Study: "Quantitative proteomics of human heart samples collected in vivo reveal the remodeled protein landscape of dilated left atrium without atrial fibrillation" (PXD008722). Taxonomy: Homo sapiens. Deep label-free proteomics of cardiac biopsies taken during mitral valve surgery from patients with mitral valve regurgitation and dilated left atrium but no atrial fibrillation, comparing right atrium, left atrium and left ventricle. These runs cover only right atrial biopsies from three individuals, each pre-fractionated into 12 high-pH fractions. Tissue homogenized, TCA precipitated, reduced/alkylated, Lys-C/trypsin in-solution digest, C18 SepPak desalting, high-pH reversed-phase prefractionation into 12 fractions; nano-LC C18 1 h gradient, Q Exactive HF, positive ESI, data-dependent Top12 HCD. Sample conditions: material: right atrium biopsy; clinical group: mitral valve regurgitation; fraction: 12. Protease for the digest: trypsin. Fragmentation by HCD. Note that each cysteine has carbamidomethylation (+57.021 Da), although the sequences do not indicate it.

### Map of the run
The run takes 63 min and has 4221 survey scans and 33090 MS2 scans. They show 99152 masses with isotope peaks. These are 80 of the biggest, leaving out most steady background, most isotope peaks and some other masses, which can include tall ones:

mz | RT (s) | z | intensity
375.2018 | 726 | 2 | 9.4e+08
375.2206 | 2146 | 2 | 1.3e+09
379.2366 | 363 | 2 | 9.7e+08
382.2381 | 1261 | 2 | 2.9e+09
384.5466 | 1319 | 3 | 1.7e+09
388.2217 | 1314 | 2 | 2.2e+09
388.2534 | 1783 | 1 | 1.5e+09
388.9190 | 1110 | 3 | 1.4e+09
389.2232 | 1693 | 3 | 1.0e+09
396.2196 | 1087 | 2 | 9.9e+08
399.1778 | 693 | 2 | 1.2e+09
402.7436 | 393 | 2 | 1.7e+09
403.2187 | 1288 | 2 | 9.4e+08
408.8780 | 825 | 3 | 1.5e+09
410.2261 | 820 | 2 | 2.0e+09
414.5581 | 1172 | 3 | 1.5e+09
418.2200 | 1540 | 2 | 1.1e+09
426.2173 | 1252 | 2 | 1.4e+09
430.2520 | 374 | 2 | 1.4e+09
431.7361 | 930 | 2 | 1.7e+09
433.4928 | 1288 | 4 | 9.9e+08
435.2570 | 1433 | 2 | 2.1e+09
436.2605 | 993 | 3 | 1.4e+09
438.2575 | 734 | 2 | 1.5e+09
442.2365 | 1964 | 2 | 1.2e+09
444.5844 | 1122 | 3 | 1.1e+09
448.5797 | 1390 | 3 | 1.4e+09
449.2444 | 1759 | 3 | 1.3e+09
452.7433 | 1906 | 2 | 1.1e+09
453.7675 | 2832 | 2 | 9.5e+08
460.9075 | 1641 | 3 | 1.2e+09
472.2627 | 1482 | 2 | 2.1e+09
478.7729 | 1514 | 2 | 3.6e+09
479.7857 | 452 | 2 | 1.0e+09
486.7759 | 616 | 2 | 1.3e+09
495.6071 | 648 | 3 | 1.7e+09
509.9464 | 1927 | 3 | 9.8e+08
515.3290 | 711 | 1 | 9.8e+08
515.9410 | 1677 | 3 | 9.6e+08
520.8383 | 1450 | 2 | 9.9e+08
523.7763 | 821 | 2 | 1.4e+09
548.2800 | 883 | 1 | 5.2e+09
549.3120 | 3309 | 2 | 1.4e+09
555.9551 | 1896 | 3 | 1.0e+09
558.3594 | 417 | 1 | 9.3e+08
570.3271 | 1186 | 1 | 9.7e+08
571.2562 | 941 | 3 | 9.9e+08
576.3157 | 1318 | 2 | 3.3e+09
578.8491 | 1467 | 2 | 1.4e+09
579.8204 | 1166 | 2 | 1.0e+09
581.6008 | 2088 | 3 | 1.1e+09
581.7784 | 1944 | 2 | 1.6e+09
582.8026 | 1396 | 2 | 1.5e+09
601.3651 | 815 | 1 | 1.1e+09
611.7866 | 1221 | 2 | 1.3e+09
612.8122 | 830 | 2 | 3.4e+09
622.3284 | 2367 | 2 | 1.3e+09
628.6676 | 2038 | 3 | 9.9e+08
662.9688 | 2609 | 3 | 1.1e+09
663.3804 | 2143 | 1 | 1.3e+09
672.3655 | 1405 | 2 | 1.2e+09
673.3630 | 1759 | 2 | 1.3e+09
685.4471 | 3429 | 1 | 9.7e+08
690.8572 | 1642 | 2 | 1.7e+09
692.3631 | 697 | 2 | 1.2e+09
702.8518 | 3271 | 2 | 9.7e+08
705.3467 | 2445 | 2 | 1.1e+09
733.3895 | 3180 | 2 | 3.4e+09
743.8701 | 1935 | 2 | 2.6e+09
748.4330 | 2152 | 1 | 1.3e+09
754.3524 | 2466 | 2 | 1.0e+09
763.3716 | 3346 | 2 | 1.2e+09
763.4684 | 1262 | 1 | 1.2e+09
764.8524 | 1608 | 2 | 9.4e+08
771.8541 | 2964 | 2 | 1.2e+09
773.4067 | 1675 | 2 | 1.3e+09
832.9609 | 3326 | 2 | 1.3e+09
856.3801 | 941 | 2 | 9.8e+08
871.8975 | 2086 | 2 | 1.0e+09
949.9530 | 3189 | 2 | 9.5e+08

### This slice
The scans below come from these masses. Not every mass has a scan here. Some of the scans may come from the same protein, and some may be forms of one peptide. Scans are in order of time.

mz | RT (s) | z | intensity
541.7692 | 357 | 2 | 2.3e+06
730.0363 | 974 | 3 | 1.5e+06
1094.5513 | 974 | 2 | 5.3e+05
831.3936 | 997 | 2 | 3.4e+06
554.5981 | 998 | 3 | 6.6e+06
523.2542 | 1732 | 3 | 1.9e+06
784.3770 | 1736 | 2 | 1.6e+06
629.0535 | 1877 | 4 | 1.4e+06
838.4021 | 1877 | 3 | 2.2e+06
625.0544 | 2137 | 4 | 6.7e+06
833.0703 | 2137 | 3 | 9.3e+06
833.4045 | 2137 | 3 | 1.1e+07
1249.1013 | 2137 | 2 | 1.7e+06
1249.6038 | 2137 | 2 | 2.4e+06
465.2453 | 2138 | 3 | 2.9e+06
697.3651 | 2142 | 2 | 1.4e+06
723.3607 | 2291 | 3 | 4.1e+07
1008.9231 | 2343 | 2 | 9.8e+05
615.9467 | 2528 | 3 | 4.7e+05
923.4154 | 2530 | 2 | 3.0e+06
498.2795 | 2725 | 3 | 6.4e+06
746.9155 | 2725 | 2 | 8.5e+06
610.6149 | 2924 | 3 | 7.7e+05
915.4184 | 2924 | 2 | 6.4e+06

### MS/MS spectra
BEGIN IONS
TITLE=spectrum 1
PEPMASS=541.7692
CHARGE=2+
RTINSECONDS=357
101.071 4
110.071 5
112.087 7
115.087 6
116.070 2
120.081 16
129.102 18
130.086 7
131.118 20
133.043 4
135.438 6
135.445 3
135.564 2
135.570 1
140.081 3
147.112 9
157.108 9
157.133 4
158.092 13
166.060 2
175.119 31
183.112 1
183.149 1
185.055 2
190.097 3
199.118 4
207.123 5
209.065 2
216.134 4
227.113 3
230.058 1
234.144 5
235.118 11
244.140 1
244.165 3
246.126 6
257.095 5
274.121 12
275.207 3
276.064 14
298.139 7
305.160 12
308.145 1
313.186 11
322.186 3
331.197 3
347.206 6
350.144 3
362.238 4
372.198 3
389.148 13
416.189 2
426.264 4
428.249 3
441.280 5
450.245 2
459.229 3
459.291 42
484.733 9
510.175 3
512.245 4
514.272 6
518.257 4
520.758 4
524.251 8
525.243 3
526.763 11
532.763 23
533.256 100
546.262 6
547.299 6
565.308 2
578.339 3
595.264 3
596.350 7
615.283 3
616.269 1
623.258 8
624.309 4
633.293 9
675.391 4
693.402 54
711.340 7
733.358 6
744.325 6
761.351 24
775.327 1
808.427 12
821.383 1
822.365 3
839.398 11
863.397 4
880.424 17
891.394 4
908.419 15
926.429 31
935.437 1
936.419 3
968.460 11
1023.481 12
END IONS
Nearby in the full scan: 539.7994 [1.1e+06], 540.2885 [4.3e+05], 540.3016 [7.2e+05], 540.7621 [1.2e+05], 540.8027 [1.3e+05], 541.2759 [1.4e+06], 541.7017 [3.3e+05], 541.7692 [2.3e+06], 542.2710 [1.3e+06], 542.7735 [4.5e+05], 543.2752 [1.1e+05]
Likeliest peptide: RSQSSSQFR, 0.99
Ions assigned: 175.119 y1; 322.186 y2; 450.245 y3; 624.309 y5; 711.340 y6; 839.398 y7; 926.429 y8; 244.140 b2; 372.198 b3; 459.229 b4; 546.262 b5; 633.293 b6; 761.351 b7; 908.419 b8; 157.108 y1-H2O; 158.092 y1-NH3; 305.160 y2-NH3; 821.383 y7-H2O; 822.365 y7-NH3; 227.113 b2-NH3; 615.283 b6-H2O; 616.269 b6-NH3; 308.145 b6-H2O^2; 744.325 b7-NH3; 891.394 b8-NH3; 733.358 a7; 880.424 a8; 532.763 precursor-H2O^2; 533.256 precursor-NH3^2; 101.071 imm Q; 112.087 imm R-NH3; 120.081 imm F

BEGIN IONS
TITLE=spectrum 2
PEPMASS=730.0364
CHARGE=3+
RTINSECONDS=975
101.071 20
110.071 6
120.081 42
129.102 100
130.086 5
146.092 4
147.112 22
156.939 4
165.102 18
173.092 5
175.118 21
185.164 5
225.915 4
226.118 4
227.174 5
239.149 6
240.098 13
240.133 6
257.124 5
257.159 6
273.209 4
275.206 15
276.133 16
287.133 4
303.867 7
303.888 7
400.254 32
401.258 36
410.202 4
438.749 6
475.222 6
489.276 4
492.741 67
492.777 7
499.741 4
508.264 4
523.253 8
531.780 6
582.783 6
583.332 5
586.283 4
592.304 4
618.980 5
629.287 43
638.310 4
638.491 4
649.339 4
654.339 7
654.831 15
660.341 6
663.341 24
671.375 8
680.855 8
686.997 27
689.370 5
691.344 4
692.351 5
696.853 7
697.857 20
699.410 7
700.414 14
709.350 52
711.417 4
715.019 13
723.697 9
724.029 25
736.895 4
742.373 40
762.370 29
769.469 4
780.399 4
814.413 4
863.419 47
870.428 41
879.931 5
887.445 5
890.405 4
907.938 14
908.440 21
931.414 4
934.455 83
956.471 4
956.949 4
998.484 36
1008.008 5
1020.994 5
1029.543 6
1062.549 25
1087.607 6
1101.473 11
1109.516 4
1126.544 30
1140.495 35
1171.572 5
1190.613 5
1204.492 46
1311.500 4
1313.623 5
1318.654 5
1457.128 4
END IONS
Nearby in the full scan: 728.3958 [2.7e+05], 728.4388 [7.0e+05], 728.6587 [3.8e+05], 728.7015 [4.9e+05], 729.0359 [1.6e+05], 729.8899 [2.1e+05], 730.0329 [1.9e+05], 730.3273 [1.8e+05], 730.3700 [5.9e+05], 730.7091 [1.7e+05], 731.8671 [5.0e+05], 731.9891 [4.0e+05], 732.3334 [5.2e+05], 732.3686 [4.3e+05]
Likeliest peptide: RVEEDIQQQKATGSEVSQR, 0.99
Ions assigned: 175.118 y1; 489.276 y4; 762.370 y7; 863.419 y8; 934.455 y9; 1062.549 y10; 531.780 y10^2; 1190.613 y11; 629.287 b5; 742.373 b6; 870.428 b7; 998.484 b8; 1126.544 b9; 663.341 b11^2; 239.149 b2-NH3; 120.081 b2-NH3^2; 1109.516 b9-NH3; 654.339 b11-H2O^2; 654.831 b11-NH3^2; 724.029 precursor-H2O^3; 101.071 imm Q

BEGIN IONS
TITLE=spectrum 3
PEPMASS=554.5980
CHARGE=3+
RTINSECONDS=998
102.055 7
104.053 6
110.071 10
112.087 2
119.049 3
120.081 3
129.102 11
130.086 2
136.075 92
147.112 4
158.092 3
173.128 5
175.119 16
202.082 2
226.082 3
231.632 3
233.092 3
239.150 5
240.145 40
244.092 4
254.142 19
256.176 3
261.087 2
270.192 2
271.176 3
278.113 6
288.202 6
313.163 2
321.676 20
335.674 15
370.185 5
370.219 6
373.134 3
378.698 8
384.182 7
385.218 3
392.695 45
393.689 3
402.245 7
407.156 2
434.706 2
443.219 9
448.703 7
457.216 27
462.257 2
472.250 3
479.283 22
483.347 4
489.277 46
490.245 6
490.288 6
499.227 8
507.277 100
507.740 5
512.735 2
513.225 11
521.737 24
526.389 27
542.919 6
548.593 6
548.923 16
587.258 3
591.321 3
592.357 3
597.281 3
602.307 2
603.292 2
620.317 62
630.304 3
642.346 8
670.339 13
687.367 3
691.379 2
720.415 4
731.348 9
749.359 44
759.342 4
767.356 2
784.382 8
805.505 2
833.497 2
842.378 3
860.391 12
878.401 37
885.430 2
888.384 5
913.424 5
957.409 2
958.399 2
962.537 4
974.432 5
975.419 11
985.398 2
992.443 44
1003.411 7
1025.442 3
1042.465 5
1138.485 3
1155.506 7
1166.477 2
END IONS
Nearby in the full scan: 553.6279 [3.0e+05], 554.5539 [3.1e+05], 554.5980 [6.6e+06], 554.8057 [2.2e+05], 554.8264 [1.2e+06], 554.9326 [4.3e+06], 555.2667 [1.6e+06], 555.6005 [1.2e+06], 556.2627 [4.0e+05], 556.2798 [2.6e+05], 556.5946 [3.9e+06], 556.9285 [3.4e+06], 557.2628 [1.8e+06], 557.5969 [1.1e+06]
Likeliest peptide: VRNHYNEEMSNLR, 0.99
Ions assigned: 175.119 y1; 288.202 y2; 402.245 y3; 489.277 y4; 620.317 y5; 749.359 y6; 878.401 y7; 992.443 y8; 1155.506 y9; 256.176 b2; 370.219 b3; 507.277 b4; 254.142 b4^2; 670.339 b5; 335.674 b5^2; 784.382 b6; 392.695 b6^2; 913.424 b7; 457.216 b7^2; 1042.465 b8; 521.737 b8^2; 587.258 b9^2; 158.092 y1-NH3; 271.176 y2-NH3; 385.218 y3-NH3; 472.250 y4-NH3; 602.307 y5-H2O; 603.292 y5-NH3; 731.348 y6-H2O; 860.391 y7-H2O; 974.432 y8-H2O; 975.419 y8-NH3; 1138.485 y9-NH3; 239.150 b2-NH3; 120.081 b2-NH3^2; 767.356 b6-NH3; 384.182 b6-NH3^2; 448.703 b7-NH3^2; 1025.442 b8-NH3; 512.735 b8-H2O^2; 513.225 b8-NH3^2; 479.283 a4; 642.346 a5; 885.430 a7; 548.593 precursor-H2O^3; 548.923 precursor-NH3^3; 202.082 internal SN; 226.082 internal NE-H2O; 244.092 internal NE; 278.113 internal YN; 373.134 internal NEE; 407.156 internal YNE; 102.055 imm E; 104.053 imm M; 110.071 imm H; 112.087 imm R-NH3; 136.075 imm Y
Probable second peptide in the scan: RLPPQQIEK/2 at m/z 554.83, with 147.112 y1; 270.192 b2; 592.357 b5; 720.415 b6; 833.497 b7; 962.537 b8

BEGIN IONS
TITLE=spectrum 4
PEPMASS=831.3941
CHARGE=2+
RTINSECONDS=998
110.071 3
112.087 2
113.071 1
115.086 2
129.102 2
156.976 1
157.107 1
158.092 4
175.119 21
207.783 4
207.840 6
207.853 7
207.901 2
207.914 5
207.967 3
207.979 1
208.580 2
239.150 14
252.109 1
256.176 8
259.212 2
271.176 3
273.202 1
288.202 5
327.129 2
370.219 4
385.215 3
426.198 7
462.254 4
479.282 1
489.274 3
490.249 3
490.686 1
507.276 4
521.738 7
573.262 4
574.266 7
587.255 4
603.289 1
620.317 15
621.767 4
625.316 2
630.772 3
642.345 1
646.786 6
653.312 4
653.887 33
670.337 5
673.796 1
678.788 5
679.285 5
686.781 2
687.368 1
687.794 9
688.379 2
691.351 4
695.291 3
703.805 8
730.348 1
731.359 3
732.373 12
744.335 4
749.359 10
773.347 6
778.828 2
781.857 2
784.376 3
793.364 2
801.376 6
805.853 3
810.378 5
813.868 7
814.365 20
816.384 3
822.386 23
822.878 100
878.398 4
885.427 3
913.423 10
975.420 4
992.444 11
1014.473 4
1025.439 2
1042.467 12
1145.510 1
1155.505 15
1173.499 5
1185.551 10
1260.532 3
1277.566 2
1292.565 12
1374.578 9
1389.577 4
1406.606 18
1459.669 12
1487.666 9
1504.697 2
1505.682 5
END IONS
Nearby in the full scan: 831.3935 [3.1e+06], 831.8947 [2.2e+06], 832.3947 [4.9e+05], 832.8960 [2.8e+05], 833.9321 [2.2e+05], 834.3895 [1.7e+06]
Same neutral mass as scan 3, at another charge and at about the same time. The peaks in common include scan 3's y1, y2, y4, y5, y6, y7, y8 and y9.
Likeliest peptide: VRNHYNEEMSNLR, 0.99
Ions assigned: 175.119 y1; 288.202 y2; 489.274 y4; 620.317 y5; 749.359 y6; 878.398 y7; 992.444 y8; 1155.505 y9; 1292.565 y10; 646.786 y10^2; 1406.606 y11; 703.805 y11^2; 781.857 y12^2; 256.176 b2; 370.219 b3; 507.276 b4; 670.337 b5; 784.376 b6; 913.423 b7; 1042.467 b8; 521.738 b8^2; 1173.499 b9; 587.255 b9^2; 1260.532 b10; 630.772 b10^2; 1374.578 b11; 687.794 b11^2; 1487.666 b12; 744.335 b12^2; 157.107 y1-H2O; 158.092 y1-NH3; 271.176 y2-NH3; 385.215 y3-NH3; 603.289 y5-NH3; 975.420 y8-NH3; 1389.577 y11-NH3; 695.291 y11-NH3^2; 773.347 y12-NH3^2; 239.150 b2-NH3; 490.249 b4-NH3; 653.312 b5-NH3; 1025.439 b8-NH3; 621.767 b10-H2O^2; 678.788 b11-H2O^2; 679.285 b11-NH3^2; 479.282 a4; 642.345 a5; 885.427 a7; 1014.473 a8; 1145.510 a9; 1459.669 a12; 822.386 precursor-H2O^2; 822.878 precursor-NH3^2; 252.109 internal NH; 110.071 imm H; 112.087 imm R-NH3

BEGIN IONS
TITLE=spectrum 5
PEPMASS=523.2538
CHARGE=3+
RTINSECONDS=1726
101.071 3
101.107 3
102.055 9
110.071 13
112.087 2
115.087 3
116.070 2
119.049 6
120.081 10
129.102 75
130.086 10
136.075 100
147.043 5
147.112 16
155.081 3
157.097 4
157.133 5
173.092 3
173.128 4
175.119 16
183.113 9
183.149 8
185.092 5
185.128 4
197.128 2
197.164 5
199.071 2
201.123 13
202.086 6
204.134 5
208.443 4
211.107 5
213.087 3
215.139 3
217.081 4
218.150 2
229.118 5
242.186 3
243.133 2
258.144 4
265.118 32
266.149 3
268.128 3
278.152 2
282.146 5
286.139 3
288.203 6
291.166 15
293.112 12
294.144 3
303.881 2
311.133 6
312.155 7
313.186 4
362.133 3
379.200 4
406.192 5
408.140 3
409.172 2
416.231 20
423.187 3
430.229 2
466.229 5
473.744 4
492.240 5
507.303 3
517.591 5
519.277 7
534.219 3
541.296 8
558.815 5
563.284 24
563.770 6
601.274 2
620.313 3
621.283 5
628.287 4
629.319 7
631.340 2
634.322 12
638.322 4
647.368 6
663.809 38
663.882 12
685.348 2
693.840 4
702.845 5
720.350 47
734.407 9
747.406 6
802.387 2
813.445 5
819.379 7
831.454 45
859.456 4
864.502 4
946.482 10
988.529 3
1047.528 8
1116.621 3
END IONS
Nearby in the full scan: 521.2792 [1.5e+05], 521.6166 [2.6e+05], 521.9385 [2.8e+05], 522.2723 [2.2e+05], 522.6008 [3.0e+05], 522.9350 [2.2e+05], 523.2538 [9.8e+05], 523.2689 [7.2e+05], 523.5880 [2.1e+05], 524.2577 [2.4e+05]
Likeliest peptide: YES(fo)LTDPSKLDSGK, 0.85
Ions assigned: 147.112 y1; 204.134 y2; 291.166 y3; 406.192 y4; 519.277 y5; 647.368 y6; 734.407 y7; 831.454 y8; 416.231 y8^2; 946.482 y9; 473.744 y9^2; 1047.528 y10; 638.322 y12^2; 702.845 y13^2; 293.112 b2; 408.140 b3; 129.102 y1-H2O; 130.086 y1-NH3; 813.445 y8-H2O; 629.319 y12-H2O^2; 693.840 y13-H2O^2; 265.118 a2; 313.186 internal PSK; 541.296 internal PSKLD; 101.107 imm K; 102.055 imm E; 136.075 imm Y

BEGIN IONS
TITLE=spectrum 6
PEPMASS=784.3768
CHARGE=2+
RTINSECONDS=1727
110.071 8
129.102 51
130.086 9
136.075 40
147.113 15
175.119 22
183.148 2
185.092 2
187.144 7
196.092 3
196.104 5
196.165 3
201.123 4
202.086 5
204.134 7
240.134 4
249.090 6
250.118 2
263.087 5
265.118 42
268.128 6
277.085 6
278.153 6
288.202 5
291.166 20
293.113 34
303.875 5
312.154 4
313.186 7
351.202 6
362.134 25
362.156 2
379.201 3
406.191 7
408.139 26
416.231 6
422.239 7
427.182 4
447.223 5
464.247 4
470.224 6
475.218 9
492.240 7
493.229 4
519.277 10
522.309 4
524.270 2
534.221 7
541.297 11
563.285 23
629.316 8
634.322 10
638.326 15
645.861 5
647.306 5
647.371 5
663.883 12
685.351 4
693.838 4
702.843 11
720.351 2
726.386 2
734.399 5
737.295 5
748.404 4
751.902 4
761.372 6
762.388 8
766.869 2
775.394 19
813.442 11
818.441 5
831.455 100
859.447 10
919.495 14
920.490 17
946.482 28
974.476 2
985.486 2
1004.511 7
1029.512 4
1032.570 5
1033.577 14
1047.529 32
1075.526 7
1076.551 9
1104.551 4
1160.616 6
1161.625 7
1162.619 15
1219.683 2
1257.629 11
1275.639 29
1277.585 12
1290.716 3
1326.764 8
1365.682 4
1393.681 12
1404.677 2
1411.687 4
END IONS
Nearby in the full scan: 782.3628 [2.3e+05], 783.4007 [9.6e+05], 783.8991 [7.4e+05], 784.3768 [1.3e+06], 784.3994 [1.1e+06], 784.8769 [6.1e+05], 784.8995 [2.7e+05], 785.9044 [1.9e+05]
Likeliest peptide: not identified

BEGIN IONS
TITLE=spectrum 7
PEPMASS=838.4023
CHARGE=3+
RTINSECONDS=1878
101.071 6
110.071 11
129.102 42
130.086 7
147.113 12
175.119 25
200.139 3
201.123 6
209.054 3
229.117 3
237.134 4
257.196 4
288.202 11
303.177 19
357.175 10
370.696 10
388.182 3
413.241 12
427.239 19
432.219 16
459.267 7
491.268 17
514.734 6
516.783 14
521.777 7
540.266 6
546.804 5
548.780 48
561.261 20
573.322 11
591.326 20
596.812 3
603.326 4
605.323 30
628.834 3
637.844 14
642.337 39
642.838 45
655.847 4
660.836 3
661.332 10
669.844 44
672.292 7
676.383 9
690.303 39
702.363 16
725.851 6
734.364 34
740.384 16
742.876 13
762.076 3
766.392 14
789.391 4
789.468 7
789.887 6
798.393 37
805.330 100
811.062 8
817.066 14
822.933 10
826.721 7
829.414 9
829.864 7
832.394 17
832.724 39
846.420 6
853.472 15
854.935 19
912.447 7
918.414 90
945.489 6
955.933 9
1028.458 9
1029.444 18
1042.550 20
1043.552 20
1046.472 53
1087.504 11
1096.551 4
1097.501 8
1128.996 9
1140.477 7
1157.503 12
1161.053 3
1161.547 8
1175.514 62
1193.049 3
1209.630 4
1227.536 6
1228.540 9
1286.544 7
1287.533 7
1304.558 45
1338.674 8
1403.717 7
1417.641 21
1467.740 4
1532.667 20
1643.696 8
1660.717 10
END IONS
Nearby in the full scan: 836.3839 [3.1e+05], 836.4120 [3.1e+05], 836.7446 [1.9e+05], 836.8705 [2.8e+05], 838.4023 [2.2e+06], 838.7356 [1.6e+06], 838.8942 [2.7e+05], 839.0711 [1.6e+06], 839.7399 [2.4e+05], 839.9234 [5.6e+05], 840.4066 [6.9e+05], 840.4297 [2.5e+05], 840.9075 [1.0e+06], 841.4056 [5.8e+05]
Likeliest peptide: KKM(ox)QAHIQDLEEQLDEEEGAR, 0.99
Ions assigned: 175.119 y1; 303.177 y3; 432.219 y4; 561.261 y5; 690.303 y6; 805.330 y7; 918.414 y8; 1046.472 y9; 1175.514 y10; 1304.558 y11; 1417.641 y12; 1532.667 y13; 1660.717 y14; 955.933 y16^2; 1128.996 y19^2; 1193.049 y20^2; 257.196 b2; 129.102 b2^2; 603.326 b5; 740.384 b6; 370.696 b6^2; 853.472 b7; 427.239 b7^2; 491.268 b8^2; 1096.551 b9; 548.780 b9^2; 1209.630 b10; 605.323 b10^2; 1338.674 b11; 669.844 b11^2; 734.364 b12^2; 798.393 b13^2; 854.935 b14^2; 912.447 b15^2; 672.292 y6-H2O; 1028.458 y9-H2O; 1029.444 y9-NH3; 514.734 y9-H2O^2; 1157.503 y10-H2O; 1286.544 y11-H2O; 1287.533 y11-NH3; 1643.696 y14-NH3; 1161.053 y20-CH4SO^2; 676.383 b6-CH4SO; 789.468 b7-CH4SO; 540.266 b9-NH3^2; 596.812 b10-NH3^2; 660.836 b11-H2O^2; 661.332 b11-NH3^2; 1403.717 b12-CH4SO; 725.851 b12-NH3^2; 789.391 b13-H2O^2; 789.887 b13-NH3^2; 846.420 b14-NH3^2; 1097.501 b18-NH3^2; 817.066 precursor-CH4SO^3; 832.394 precursor-H2O^3; 832.724 precursor-NH3^3; 201.123 internal DL-CO; 229.117 internal DL; 357.175 internal IQD; 101.071 imm Q; 110.071 imm H; 1161.547 y20-CH4SO^2 13C

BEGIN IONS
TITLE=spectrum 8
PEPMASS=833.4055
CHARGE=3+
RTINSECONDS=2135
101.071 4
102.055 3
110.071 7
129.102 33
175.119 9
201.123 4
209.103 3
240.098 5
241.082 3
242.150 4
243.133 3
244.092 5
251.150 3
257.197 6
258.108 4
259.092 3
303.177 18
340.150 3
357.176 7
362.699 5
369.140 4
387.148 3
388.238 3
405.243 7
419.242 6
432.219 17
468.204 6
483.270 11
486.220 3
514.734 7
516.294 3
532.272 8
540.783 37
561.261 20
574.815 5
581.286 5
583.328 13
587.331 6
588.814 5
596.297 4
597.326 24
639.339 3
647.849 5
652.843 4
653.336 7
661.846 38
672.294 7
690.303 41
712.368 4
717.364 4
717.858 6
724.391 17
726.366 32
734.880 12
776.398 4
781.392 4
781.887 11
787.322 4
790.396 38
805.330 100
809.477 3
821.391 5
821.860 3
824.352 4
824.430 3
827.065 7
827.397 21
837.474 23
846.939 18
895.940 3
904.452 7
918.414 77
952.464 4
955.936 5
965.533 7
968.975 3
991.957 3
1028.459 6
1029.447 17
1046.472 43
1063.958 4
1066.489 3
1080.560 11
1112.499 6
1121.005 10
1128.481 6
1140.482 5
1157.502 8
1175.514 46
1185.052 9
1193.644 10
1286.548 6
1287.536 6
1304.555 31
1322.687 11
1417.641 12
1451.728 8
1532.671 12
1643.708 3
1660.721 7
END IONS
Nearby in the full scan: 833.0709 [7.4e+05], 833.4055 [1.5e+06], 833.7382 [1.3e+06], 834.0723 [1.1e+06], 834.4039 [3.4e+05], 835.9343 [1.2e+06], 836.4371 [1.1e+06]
Likeliest peptide: KKMQAHIQDLEEQLDEEEGAR as its M+1 isotope, 0.99
Ions assigned: 175.119 y1; 303.177 y3; 432.219 y4; 561.261 y5; 690.303 y6; 805.330 y7; 918.414 y8; 1046.472 y9; 1175.514 y10; 1304.555 y11; 1417.641 y12; 1532.671 y13; 1660.721 y14; 955.936 y16^2; 1121.005 y19^2; 1185.052 y20^2; 257.197 b2; 129.102 b2^2; 388.238 b3; 516.294 b4; 587.331 b5; 724.391 b6; 362.699 b6^2; 837.474 b7; 419.242 b7^2; 965.533 b8; 483.270 b8^2; 1080.560 b9; 540.783 b9^2; 1193.644 b10; 597.326 b10^2; 1322.687 b11; 661.846 b11^2; 1451.728 b12; 726.366 b12^2; 790.396 b13^2; 846.939 b14^2; 904.452 b15^2; 968.975 b16^2; 672.294 y6-H2O; 787.322 y7-H2O; 1028.459 y9-H2O; 1029.447 y9-NH3; 514.734 y9-H2O^2; 1157.502 y10-H2O; 1286.548 y11-H2O; 1287.536 y11-NH3; 1643.708 y14-NH3; 821.860 y14-H2O^2; 1112.499 y19-NH3^2; 532.272 b9-NH3^2; 588.814 b10-NH3^2; 652.843 b11-H2O^2; 653.336 b11-NH3^2; 717.364 b12-H2O^2; 717.858 b12-NH3^2; 781.392 b13-H2O^2; 781.887 b13-NH3^2; 895.940 b15-NH3^2; 809.477 a7; 827.065 precursor-H2O^3; 827.397 precursor-NH3^3; 209.103 internal AH; 240.098 internal EQ-H2O; 241.082 internal EE-H2O; 242.150 internal IQ; 243.133 internal LE; 244.092 internal QD; 251.150 internal HI; 258.108 internal EQ; 259.092 internal EE; 357.176 internal IQD; 369.140 internal EEQ-H2O; 387.148 internal EEQ; 468.204 internal MQAH; 486.220 internal QDLE; 101.071 imm Q; 102.055 imm E; 110.071 imm H

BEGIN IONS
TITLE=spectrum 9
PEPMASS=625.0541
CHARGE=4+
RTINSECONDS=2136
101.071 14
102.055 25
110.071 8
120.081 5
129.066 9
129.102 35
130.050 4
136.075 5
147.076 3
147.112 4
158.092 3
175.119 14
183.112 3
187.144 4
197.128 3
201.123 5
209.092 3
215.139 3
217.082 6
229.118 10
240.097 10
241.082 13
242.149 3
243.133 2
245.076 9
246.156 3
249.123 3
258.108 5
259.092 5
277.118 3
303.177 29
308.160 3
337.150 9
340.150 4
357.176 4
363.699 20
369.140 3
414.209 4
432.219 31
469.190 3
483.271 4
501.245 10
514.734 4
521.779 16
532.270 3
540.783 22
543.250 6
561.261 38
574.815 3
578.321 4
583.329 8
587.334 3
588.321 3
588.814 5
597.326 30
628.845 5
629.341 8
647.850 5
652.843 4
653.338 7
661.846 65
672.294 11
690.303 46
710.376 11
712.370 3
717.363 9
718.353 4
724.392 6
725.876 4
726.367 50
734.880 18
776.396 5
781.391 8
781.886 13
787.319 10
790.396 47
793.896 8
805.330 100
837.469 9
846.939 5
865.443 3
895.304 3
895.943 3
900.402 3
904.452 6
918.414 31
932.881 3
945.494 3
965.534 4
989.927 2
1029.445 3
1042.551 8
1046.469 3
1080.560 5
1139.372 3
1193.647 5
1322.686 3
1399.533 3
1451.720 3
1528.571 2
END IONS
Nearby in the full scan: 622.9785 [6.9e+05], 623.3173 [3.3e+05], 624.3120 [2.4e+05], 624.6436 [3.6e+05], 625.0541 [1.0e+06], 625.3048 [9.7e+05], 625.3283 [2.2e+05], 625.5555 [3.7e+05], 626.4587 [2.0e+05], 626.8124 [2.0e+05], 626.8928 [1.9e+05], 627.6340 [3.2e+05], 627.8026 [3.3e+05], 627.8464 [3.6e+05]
Against scan 7, this peptide measures about 16.00 Da lighter. The peaks in common include scan 7's y1, y3, y4, y5, y6, y7, y8 and y9. Moved by the same mass, divided by the ion's charge: scan 7's b5 to 587.334, b6 to 724.392, b7 to 837.469, b8^2 to 483.271, b9 to 1080.560.
Likeliest peptide: KKMQAHIQDLEEQLDEEEGAR, 0.99
Ions assigned: 175.119 y1; 246.156 y2; 303.177 y3; 432.219 y4; 561.261 y5; 690.303 y6; 805.330 y7; 918.414 y8; 1046.469 y9; 129.102 b2^2; 587.334 b5; 724.392 b6; 837.469 b7; 965.534 b8; 483.271 b8^2; 1080.560 b9; 540.783 b9^2; 1193.647 b10; 597.326 b10^2; 1322.686 b11; 661.846 b11^2; 1451.720 b12; 726.367 b12^2; 790.396 b13^2; 846.939 b14^2; 904.452 b15^2; 158.092 y1-NH3; 414.209 y4-H2O; 543.250 y5-H2O; 672.294 y6-H2O; 787.319 y7-H2O; 900.402 y8-H2O; 1029.445 y9-NH3; 514.734 y9-H2O^2; 532.270 b9-NH3^2; 588.321 b10-H2O^2; 588.814 b10-NH3^2; 652.843 b11-H2O^2; 653.338 b11-NH3^2; 717.363 b12-H2O^2; 781.391 b13-H2O^2; 781.886 b13-NH3^2; 895.943 b15-NH3^2; 129.066 internal GA; 201.123 internal DL-CO; 215.139 internal LE-CO; 217.082 internal DE-CO; 229.118 internal DL; 240.097 internal EQ-H2O; 241.082 internal EE-H2O; 242.149 internal IQ; 243.133 internal LE; 245.076 internal DE; 258.108 internal EQ; 259.092 internal EE; 357.176 internal IQD; 101.071 imm Q; 102.055 imm E; 110.071 imm H

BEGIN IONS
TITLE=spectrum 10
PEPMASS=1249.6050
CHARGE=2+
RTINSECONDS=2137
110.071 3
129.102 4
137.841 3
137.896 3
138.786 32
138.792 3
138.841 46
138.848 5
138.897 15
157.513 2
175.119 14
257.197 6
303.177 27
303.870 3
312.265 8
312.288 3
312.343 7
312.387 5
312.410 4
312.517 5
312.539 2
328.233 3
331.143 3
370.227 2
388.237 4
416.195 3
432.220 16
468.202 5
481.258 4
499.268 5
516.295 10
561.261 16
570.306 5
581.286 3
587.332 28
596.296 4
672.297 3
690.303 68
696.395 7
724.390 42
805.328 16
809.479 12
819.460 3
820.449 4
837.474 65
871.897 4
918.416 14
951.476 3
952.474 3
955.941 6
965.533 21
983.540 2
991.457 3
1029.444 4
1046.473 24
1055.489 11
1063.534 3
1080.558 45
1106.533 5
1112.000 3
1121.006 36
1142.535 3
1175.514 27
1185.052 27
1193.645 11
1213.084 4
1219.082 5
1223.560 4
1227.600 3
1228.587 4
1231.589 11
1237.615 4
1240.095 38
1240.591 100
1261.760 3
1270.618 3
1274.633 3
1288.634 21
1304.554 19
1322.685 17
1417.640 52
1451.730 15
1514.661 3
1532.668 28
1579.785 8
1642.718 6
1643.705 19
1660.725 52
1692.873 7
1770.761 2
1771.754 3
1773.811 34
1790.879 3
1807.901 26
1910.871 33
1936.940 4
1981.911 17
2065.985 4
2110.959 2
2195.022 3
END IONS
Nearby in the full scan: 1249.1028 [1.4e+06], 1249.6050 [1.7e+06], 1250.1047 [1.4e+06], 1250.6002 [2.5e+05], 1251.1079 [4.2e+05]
Likeliest peptide: KKMQAHIQDLEEQLDEEEGAR as its M+1 isotope, 0.99
Ions assigned: 175.119 y1; 303.177 y3; 432.220 y4; 561.261 y5; 690.303 y6; 805.328 y7; 918.416 y8; 1046.473 y9; 1175.514 y10; 1304.554 y11; 1417.640 y12; 1532.668 y13; 1660.725 y14; 1773.811 y15; 1910.871 y16; 955.941 y16^2; 1981.911 y17; 991.457 y17^2; 1055.489 y18^2; 1121.006 y19^2; 1185.052 y20^2; 257.197 b2; 388.237 b3; 516.295 b4; 587.332 b5; 724.390 b6; 837.474 b7; 965.533 b8; 1080.558 b9; 1193.645 b10; 1322.685 b11; 1451.730 b12; 1579.785 b13; 1692.873 b14; 1807.901 b15; 1936.940 b16; 2065.985 b17; 2195.022 b18; 672.297 y6-H2O; 1029.444 y9-NH3; 1514.661 y13-H2O; 1642.718 y14-H2O; 1643.705 y14-NH3; 1112.000 y19-H2O^2; 370.227 b3-H2O; 499.268 b4-NH3; 570.306 b5-NH3; 819.460 b7-H2O; 820.449 b7-NH3; 1063.534 b9-NH3; 1790.879 b15-NH3; 696.395 a6; 809.479 a7; 1240.095 precursor-H2O^2; 1240.591 precursor-NH3^2; 331.143 internal MQA; 468.202 internal MQAH; 110.071 imm H

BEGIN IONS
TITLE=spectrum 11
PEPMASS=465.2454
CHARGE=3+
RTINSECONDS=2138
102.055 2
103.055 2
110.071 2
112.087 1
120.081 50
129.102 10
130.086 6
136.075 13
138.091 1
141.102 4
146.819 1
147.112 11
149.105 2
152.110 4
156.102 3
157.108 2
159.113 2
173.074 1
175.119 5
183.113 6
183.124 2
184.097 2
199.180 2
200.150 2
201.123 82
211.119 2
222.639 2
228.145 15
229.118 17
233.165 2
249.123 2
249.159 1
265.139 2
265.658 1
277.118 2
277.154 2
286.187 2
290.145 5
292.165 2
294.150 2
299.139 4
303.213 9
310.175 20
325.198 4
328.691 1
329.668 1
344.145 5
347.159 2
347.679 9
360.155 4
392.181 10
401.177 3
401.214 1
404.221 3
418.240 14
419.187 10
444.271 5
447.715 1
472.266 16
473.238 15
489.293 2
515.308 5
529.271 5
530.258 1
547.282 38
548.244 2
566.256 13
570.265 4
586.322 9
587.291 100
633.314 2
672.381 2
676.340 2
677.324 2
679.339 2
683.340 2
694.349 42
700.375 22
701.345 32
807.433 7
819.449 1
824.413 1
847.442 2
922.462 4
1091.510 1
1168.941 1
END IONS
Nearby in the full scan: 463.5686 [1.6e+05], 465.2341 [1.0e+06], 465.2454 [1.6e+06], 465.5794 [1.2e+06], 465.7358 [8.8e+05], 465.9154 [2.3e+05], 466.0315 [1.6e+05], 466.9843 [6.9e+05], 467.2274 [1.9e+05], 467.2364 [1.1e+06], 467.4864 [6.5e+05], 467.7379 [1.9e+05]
Likeliest peptide: RAPFDLFEN(deam)RK, 0.99
Ions assigned: 147.112 y1; 303.213 y2; 152.110 y2^2; 418.240 y3; 547.282 y4; 694.349 y5; 347.679 y5^2; 807.433 y6; 404.221 y6^2; 922.462 y7; 228.145 b2; 325.198 b3; 472.266 b4; 587.291 b5; 294.150 b5^2; 700.375 b6; 847.442 b7; 1091.510 b9; 129.102 y1-H2O; 130.086 y1-NH3; 286.187 y2-NH3; 401.214 y3-NH3; 529.271 y4-H2O; 530.258 y4-NH3; 265.139 y4-H2O^2; 676.340 y5-H2O; 677.324 y5-NH3; 211.119 b2-NH3; 570.265 b5-NH3; 200.150 a2; 444.271 a4; 672.381 a6; 819.449 a7; 201.123 internal DL-CO; 229.118 internal DL; 249.123 internal FE-CO; 277.118 internal FE; 360.155 internal PFD; 401.177 internal EN(deam)R; 473.238 internal PFDL; 548.244 internal FEN(deam)R; 102.055 imm E; 112.087 imm R-NH3; 120.081 imm F

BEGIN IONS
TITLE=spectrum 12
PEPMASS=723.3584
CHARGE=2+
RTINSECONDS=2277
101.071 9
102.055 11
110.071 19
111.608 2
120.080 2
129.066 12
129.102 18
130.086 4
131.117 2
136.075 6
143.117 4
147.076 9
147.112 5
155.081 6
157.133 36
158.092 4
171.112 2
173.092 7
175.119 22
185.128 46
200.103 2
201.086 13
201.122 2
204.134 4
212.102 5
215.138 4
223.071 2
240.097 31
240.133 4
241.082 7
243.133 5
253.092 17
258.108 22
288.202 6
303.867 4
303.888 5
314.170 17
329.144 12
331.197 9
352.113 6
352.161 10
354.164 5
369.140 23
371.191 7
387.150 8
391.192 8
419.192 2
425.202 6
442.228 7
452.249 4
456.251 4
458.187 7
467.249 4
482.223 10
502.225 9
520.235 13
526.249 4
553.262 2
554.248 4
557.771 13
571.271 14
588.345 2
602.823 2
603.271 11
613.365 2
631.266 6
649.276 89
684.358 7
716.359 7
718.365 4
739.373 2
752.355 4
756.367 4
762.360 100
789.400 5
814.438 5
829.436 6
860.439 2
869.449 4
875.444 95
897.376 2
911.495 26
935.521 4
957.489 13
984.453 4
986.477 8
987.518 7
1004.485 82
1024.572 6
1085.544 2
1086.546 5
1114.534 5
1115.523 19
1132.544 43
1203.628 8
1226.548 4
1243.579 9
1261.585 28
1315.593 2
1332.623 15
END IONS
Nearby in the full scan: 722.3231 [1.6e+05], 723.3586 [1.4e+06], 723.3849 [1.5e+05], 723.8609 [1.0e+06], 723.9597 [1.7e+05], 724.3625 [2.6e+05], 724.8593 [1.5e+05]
Likeliest peptide: LEAAGESLEEEIR, 0.50; else LEAAGELSEEEIR, 0.35
Two adjacent residues could be the other way round.
Ions assigned for the first candidate: 175.119 y1; 288.202 y2; 875.444 y7; 1004.485 y8; 1132.544 y10; 1332.623 y12; 243.133 b2; 314.170 b3; 442.228 b5; 571.271 b6; 158.092 y1-NH3; 986.477 y8-H2O; 1114.534 y10-H2O; 1115.523 y10-NH3; 557.771 y10-H2O^2; 1315.593 y12-NH3; 553.262 b6-H2O; 215.138 a2; 200.103 internal AAG; 240.097 internal AGE-H2O; 258.108 internal AGE; 329.144 internal EAAG; 102.055 imm E
Probable second peptide in the scan: SGSHTVAVMNVGAPAAGMNAAVR/3 at m/z 723.36, with 718.365 y7; 739.373 b8; 789.400 y8; 860.439 y9; 957.489 y10; 984.453 b10; 1085.544 y12

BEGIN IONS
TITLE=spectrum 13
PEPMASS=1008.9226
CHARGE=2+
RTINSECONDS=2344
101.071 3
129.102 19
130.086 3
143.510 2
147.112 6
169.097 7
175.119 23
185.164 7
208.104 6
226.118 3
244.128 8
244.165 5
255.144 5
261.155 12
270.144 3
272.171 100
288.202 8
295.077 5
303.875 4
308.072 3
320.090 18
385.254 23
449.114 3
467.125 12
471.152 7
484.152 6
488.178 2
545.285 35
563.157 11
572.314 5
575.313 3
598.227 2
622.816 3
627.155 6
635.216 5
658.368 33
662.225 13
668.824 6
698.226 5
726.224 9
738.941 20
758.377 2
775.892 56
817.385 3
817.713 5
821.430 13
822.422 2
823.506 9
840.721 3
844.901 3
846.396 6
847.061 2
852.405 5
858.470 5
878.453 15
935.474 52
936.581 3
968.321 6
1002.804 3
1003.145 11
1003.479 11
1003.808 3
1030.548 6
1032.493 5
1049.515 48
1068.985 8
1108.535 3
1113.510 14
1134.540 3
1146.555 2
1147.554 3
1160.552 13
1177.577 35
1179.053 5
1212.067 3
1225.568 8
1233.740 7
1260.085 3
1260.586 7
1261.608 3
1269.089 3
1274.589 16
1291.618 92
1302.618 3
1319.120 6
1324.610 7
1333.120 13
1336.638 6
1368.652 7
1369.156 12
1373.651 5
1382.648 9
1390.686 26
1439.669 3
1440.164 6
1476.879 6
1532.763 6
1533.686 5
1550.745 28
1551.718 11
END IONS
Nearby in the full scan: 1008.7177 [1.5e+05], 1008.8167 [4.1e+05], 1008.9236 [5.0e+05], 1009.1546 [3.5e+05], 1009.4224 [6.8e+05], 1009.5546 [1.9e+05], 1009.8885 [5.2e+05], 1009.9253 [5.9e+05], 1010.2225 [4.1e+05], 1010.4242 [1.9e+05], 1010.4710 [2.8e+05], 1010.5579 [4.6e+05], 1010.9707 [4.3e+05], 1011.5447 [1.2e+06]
Likeliest peptide: GDM(ox)M(ox)CVNQNGGYLCIPR, 0.99
Ions assigned: 175.119 y1; 272.171 y2; 385.254 y3; 545.285 y4; 658.368 y5; 821.430 y6; 878.453 y7; 935.474 y8; 1049.515 y9; 1177.577 y10; 1291.618 y11; 1390.686 y12; 320.090 b3; 467.125 b4; 627.155 b5; 726.224 b6; 968.321 b8; 255.144 y2-NH3; 1032.493 y9-NH3; 1160.552 y10-NH3; 1274.589 y11-NH3; 1373.651 y12-NH3; 1533.686 y13-NH3; 449.114 b4-H2O; 563.157 b5-CH4SO; 662.225 b6-CH4SO; 698.226 a6; 295.077 internal M(ox)M(ox); 308.072 internal M(ox)C; 101.071 imm Q

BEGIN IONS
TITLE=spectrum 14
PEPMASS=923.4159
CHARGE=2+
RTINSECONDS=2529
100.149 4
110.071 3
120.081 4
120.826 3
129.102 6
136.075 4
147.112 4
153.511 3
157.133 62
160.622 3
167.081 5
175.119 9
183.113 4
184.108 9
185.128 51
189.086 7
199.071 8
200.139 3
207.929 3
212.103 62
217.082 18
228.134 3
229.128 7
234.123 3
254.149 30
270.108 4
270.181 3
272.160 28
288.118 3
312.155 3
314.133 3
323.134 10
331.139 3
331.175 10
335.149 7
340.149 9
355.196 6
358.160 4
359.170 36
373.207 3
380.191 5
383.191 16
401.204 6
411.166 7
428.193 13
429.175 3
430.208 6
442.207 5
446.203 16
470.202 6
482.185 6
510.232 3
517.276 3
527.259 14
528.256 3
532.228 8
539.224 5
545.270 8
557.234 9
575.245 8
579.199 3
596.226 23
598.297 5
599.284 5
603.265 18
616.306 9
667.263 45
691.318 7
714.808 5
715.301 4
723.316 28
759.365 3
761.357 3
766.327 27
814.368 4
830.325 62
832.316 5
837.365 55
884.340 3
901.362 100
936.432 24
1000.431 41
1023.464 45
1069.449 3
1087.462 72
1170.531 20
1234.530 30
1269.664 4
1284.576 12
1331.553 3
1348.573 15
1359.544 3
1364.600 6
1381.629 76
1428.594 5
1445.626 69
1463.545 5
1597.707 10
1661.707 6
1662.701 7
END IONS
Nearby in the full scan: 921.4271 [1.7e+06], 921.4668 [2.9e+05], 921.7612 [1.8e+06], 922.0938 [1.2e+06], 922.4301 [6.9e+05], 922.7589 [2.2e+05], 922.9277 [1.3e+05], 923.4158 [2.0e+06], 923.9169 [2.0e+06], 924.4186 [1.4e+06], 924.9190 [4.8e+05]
Likeliest peptide: AISEPNFSVAYANM(ox)CR, 0.99
Ions assigned: 175.119 y1; 335.149 y2; 482.185 y3; 596.226 y4; 667.263 y5; 830.325 y6; 901.362 y7; 1000.431 y8; 1087.462 y9; 1234.530 y10; 1348.573 y11; 1445.626 y12; 723.316 y12^2; 1661.707 y14; 185.128 b2; 272.160 b3; 401.204 b4; 759.365 b7; 532.228 y4-CH4SO; 579.199 y4-NH3; 603.265 y5-CH4SO; 766.327 y6-CH4SO; 837.365 y7-CH4SO; 884.340 y7-NH3; 936.432 y8-CH4SO; 1023.464 y9-CH4SO; 1069.449 y9-H2O; 1170.531 y10-CH4SO; 1284.576 y11-CH4SO; 1331.553 y11-NH3; 1381.629 y12-CH4SO; 1428.594 y12-NH3; 691.318 y12-CH4SO^2; 714.808 y12-NH3^2; 1597.707 y14-CH4SO; 254.149 b3-H2O; 383.191 b4-H2O; 157.133 a2; 373.207 a4; 184.108 internal PN-CO; 189.086 internal SE-CO; 199.071 internal SE-H2O; 212.103 internal PN; 217.082 internal SE; 314.133 internal SEP; 359.170 internal PNF; 446.203 internal PNFS; 545.270 internal PNFSV; 616.306 internal PNFSVA; 120.081 imm F; 136.075 imm Y; 1662.701 y14 13C

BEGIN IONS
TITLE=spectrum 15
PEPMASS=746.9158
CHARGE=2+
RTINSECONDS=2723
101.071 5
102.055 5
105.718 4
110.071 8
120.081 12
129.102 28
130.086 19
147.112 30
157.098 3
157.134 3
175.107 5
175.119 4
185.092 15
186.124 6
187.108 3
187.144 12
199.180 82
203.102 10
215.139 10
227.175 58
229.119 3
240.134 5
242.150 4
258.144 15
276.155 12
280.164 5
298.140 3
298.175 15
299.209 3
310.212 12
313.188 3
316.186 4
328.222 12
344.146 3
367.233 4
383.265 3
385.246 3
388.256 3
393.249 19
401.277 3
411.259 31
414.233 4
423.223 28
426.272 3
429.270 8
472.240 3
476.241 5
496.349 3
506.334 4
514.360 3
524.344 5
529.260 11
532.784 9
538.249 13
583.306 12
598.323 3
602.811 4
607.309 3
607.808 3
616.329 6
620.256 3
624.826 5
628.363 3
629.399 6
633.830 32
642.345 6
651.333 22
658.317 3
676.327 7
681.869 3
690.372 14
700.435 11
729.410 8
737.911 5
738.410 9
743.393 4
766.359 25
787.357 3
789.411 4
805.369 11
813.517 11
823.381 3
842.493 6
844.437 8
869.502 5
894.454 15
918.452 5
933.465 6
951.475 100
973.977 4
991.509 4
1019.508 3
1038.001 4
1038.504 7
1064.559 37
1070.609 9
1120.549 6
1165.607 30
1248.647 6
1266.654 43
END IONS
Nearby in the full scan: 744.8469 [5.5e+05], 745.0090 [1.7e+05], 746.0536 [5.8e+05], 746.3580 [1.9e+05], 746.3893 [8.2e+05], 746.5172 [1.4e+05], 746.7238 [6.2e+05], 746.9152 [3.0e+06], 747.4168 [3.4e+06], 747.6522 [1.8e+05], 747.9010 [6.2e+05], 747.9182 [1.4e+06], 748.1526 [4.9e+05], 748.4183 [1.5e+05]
Likeliest peptide: LLTTIGKDLDFEK, 0.99
Ions assigned: 147.112 y1; 276.155 y2; 423.223 y3; 538.249 y4; 651.333 y5; 766.359 y6; 894.454 y7; 951.475 y8; 476.241 y8^2; 1064.559 y9; 532.784 y9^2; 1165.607 y10; 583.306 y10^2; 1266.654 y11; 633.830 y11^2; 690.372 y12^2; 227.175 b2; 328.222 b3; 429.270 b4; 842.493 b8; 1070.609 b10; 129.102 y1-H2O; 130.086 y1-NH3; 258.144 y2-H2O; 933.465 y8-H2O; 1248.647 y11-H2O; 624.826 y11-H2O^2; 310.212 b3-H2O; 411.259 b4-H2O; 524.344 b5-H2O; 199.180 a2; 401.277 a4; 737.911 precursor-H2O^2; 175.107 internal TT-CO; 185.092 internal TT-H2O; 186.124 internal GK; 187.144 internal LT-CO; 203.102 internal TT; 215.139 internal LT; 229.119 internal DL; 298.175 internal LTT-H2O; 299.209 internal IGK; 316.186 internal LTT; 344.146 internal DLD; 414.233 internal IGKD; 472.240 internal KDLD; 102.055 imm E; 120.081 imm F

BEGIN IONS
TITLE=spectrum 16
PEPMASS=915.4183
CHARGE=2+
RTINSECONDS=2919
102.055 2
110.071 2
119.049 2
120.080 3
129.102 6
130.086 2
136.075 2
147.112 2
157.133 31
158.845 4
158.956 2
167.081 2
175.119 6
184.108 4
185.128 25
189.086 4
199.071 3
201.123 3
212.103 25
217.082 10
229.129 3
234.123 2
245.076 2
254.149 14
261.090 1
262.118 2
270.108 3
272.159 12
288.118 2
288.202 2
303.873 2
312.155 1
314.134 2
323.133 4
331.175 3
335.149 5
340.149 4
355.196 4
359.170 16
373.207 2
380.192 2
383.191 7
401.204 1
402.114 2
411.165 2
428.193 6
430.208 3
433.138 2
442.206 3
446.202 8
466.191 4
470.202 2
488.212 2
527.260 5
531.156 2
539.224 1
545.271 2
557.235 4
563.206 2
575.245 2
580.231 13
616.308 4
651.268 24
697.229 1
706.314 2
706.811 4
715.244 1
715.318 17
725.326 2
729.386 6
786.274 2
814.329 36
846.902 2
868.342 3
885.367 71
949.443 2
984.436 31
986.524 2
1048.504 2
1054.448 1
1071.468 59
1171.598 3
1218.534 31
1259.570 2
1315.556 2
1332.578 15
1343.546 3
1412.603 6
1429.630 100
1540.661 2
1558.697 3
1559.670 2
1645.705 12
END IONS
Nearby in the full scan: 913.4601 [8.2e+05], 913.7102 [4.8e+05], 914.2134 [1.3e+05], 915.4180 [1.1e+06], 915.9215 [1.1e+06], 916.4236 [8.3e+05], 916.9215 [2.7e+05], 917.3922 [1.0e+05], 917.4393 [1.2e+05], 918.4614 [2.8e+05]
Relative to scan 14, this peptide measures about 16.00 Da lighter. Recurring here: that scan's b2, b3, b4, y1 and y2. Shifted by that mass: that scan's y3 to 466.191, y4 to 580.231, y5 to 651.268, y6 to 814.329, y7 to 885.367.
Likeliest peptide: AISEPNFSVAYANMCR, 0.99
Ions assigned: 175.119 y1; 335.149 y2; 466.191 y3; 580.231 y4; 651.268 y5; 814.329 y6; 885.367 y7; 984.436 y8; 1071.468 y9; 1218.534 y10; 1332.578 y11; 1429.630 y12; 715.318 y12^2; 1645.705 y14; 185.128 b2; 272.159 b3; 401.204 b4; 563.206 y4-NH3; 868.342 y7-NH3; 1054.448 y9-NH3; 1315.556 y11-NH3; 1412.603 y12-NH3; 706.314 y12-H2O^2; 706.811 y12-NH3^2; 1540.661 y13-H2O; 254.149 b3-H2O; 383.191 b4-H2O; 157.133 a2; 373.207 a4; 184.108 internal PN-CO; 189.086 internal SE-CO; 199.071 internal SE-H2O; 201.123 internal IS; 212.103 internal PN; 217.082 internal SE; 234.123 internal NF-CO; 262.118 internal NF; 314.134 internal SEP; 359.170 internal PNF; 446.202 internal PNFS; 488.212 internal EPNF; 545.271 internal PNFSV; 616.308 internal PNFSVA; 102.055 imm E; 120.080 imm F; 136.075 imm Y

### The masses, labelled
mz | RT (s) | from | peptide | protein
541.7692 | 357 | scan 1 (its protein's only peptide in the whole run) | RSQSSSQFR | PPP2R5E (rests on one peptide)
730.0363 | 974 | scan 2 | RVEEDIQQQKATGSEVSQR | DSP
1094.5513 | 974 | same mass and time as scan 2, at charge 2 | RVEEDIQQQKATGSEVSQR | DSP
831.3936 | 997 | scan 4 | VRNHYNEEMSNLR | DSP
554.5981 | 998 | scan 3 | VRNHYNEEMSNLR | DSP
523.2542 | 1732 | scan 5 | YES(fo)LTDPSKLDSGK | HSP90AA1 (or a close relative)
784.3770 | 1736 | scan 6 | unassigned | -
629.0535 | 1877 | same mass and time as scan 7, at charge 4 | KKM(ox)QAHIQDLEEQLDEEEGAR | MYH10
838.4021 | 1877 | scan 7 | KKM(ox)QAHIQDLEEQLDEEEGAR | MYH10
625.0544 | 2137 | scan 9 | KKMQAHIQDLEEQLDEEEGAR | MYH10
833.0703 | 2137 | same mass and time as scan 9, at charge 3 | KKMQAHIQDLEEQLDEEEGAR | MYH10
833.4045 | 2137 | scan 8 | KKMQAHIQDLEEQLDEEEGAR as its M+1 isotope | MYH10
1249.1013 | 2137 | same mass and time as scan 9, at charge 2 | KKMQAHIQDLEEQLDEEEGAR | MYH10
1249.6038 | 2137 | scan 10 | KKMQAHIQDLEEQLDEEEGAR as its M+1 isotope | MYH10
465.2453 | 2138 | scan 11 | RAPFDLFEN(deam)RK | HSP90AA1
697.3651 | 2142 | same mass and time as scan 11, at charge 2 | RAPFDLFEN(deam)RK | HSP90AA1
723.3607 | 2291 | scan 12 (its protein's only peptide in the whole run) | LEAAGESLEEEIR (only a guess) | ZC2HC1C, if the peptide is right (rests on one peptide)
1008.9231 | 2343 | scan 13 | GDM(ox)M(ox)CVNQNGGYLCIPR | FBLN5
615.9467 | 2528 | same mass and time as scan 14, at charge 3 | AISEPNFSVAYANM(ox)CR | EIF4G1
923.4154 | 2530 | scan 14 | AISEPNFSVAYANM(ox)CR | EIF4G1
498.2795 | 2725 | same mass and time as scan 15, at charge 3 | LLTTIGKDLDFEK | EIF4G1 (or a close relative)
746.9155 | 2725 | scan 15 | LLTTIGKDLDFEK | EIF4G1 (or a close relative)
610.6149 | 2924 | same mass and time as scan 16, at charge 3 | AISEPNFSVAYANMCR | EIF4G1
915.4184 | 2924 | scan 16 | AISEPNFSVAYANMCR | EIF4G1

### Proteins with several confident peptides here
- Scans 2, 3 and 4: 2 peptides of Desmoplakin (DSP, P15924). These scans cover residues 1195-1207 and 1425-1443 of its 2871 residues.
- Scans 5 and 11: 2 peptides of Heat shock protein HSP 90-alpha (HSP90AA1, P07900). These scans cover residues 61-74 and 346-356 of its 732 residues. 1 of the peptides could also come from a close relative.
- Scans 14, 15 and 16: 2 peptides of Eukaryotic translation initiation factor 4 gamma 1 (EIF4G1, Q04637). These scans cover residues 805-820 and 938-950 of its 1599 residues. 1 of the peptides could also come from a close relative.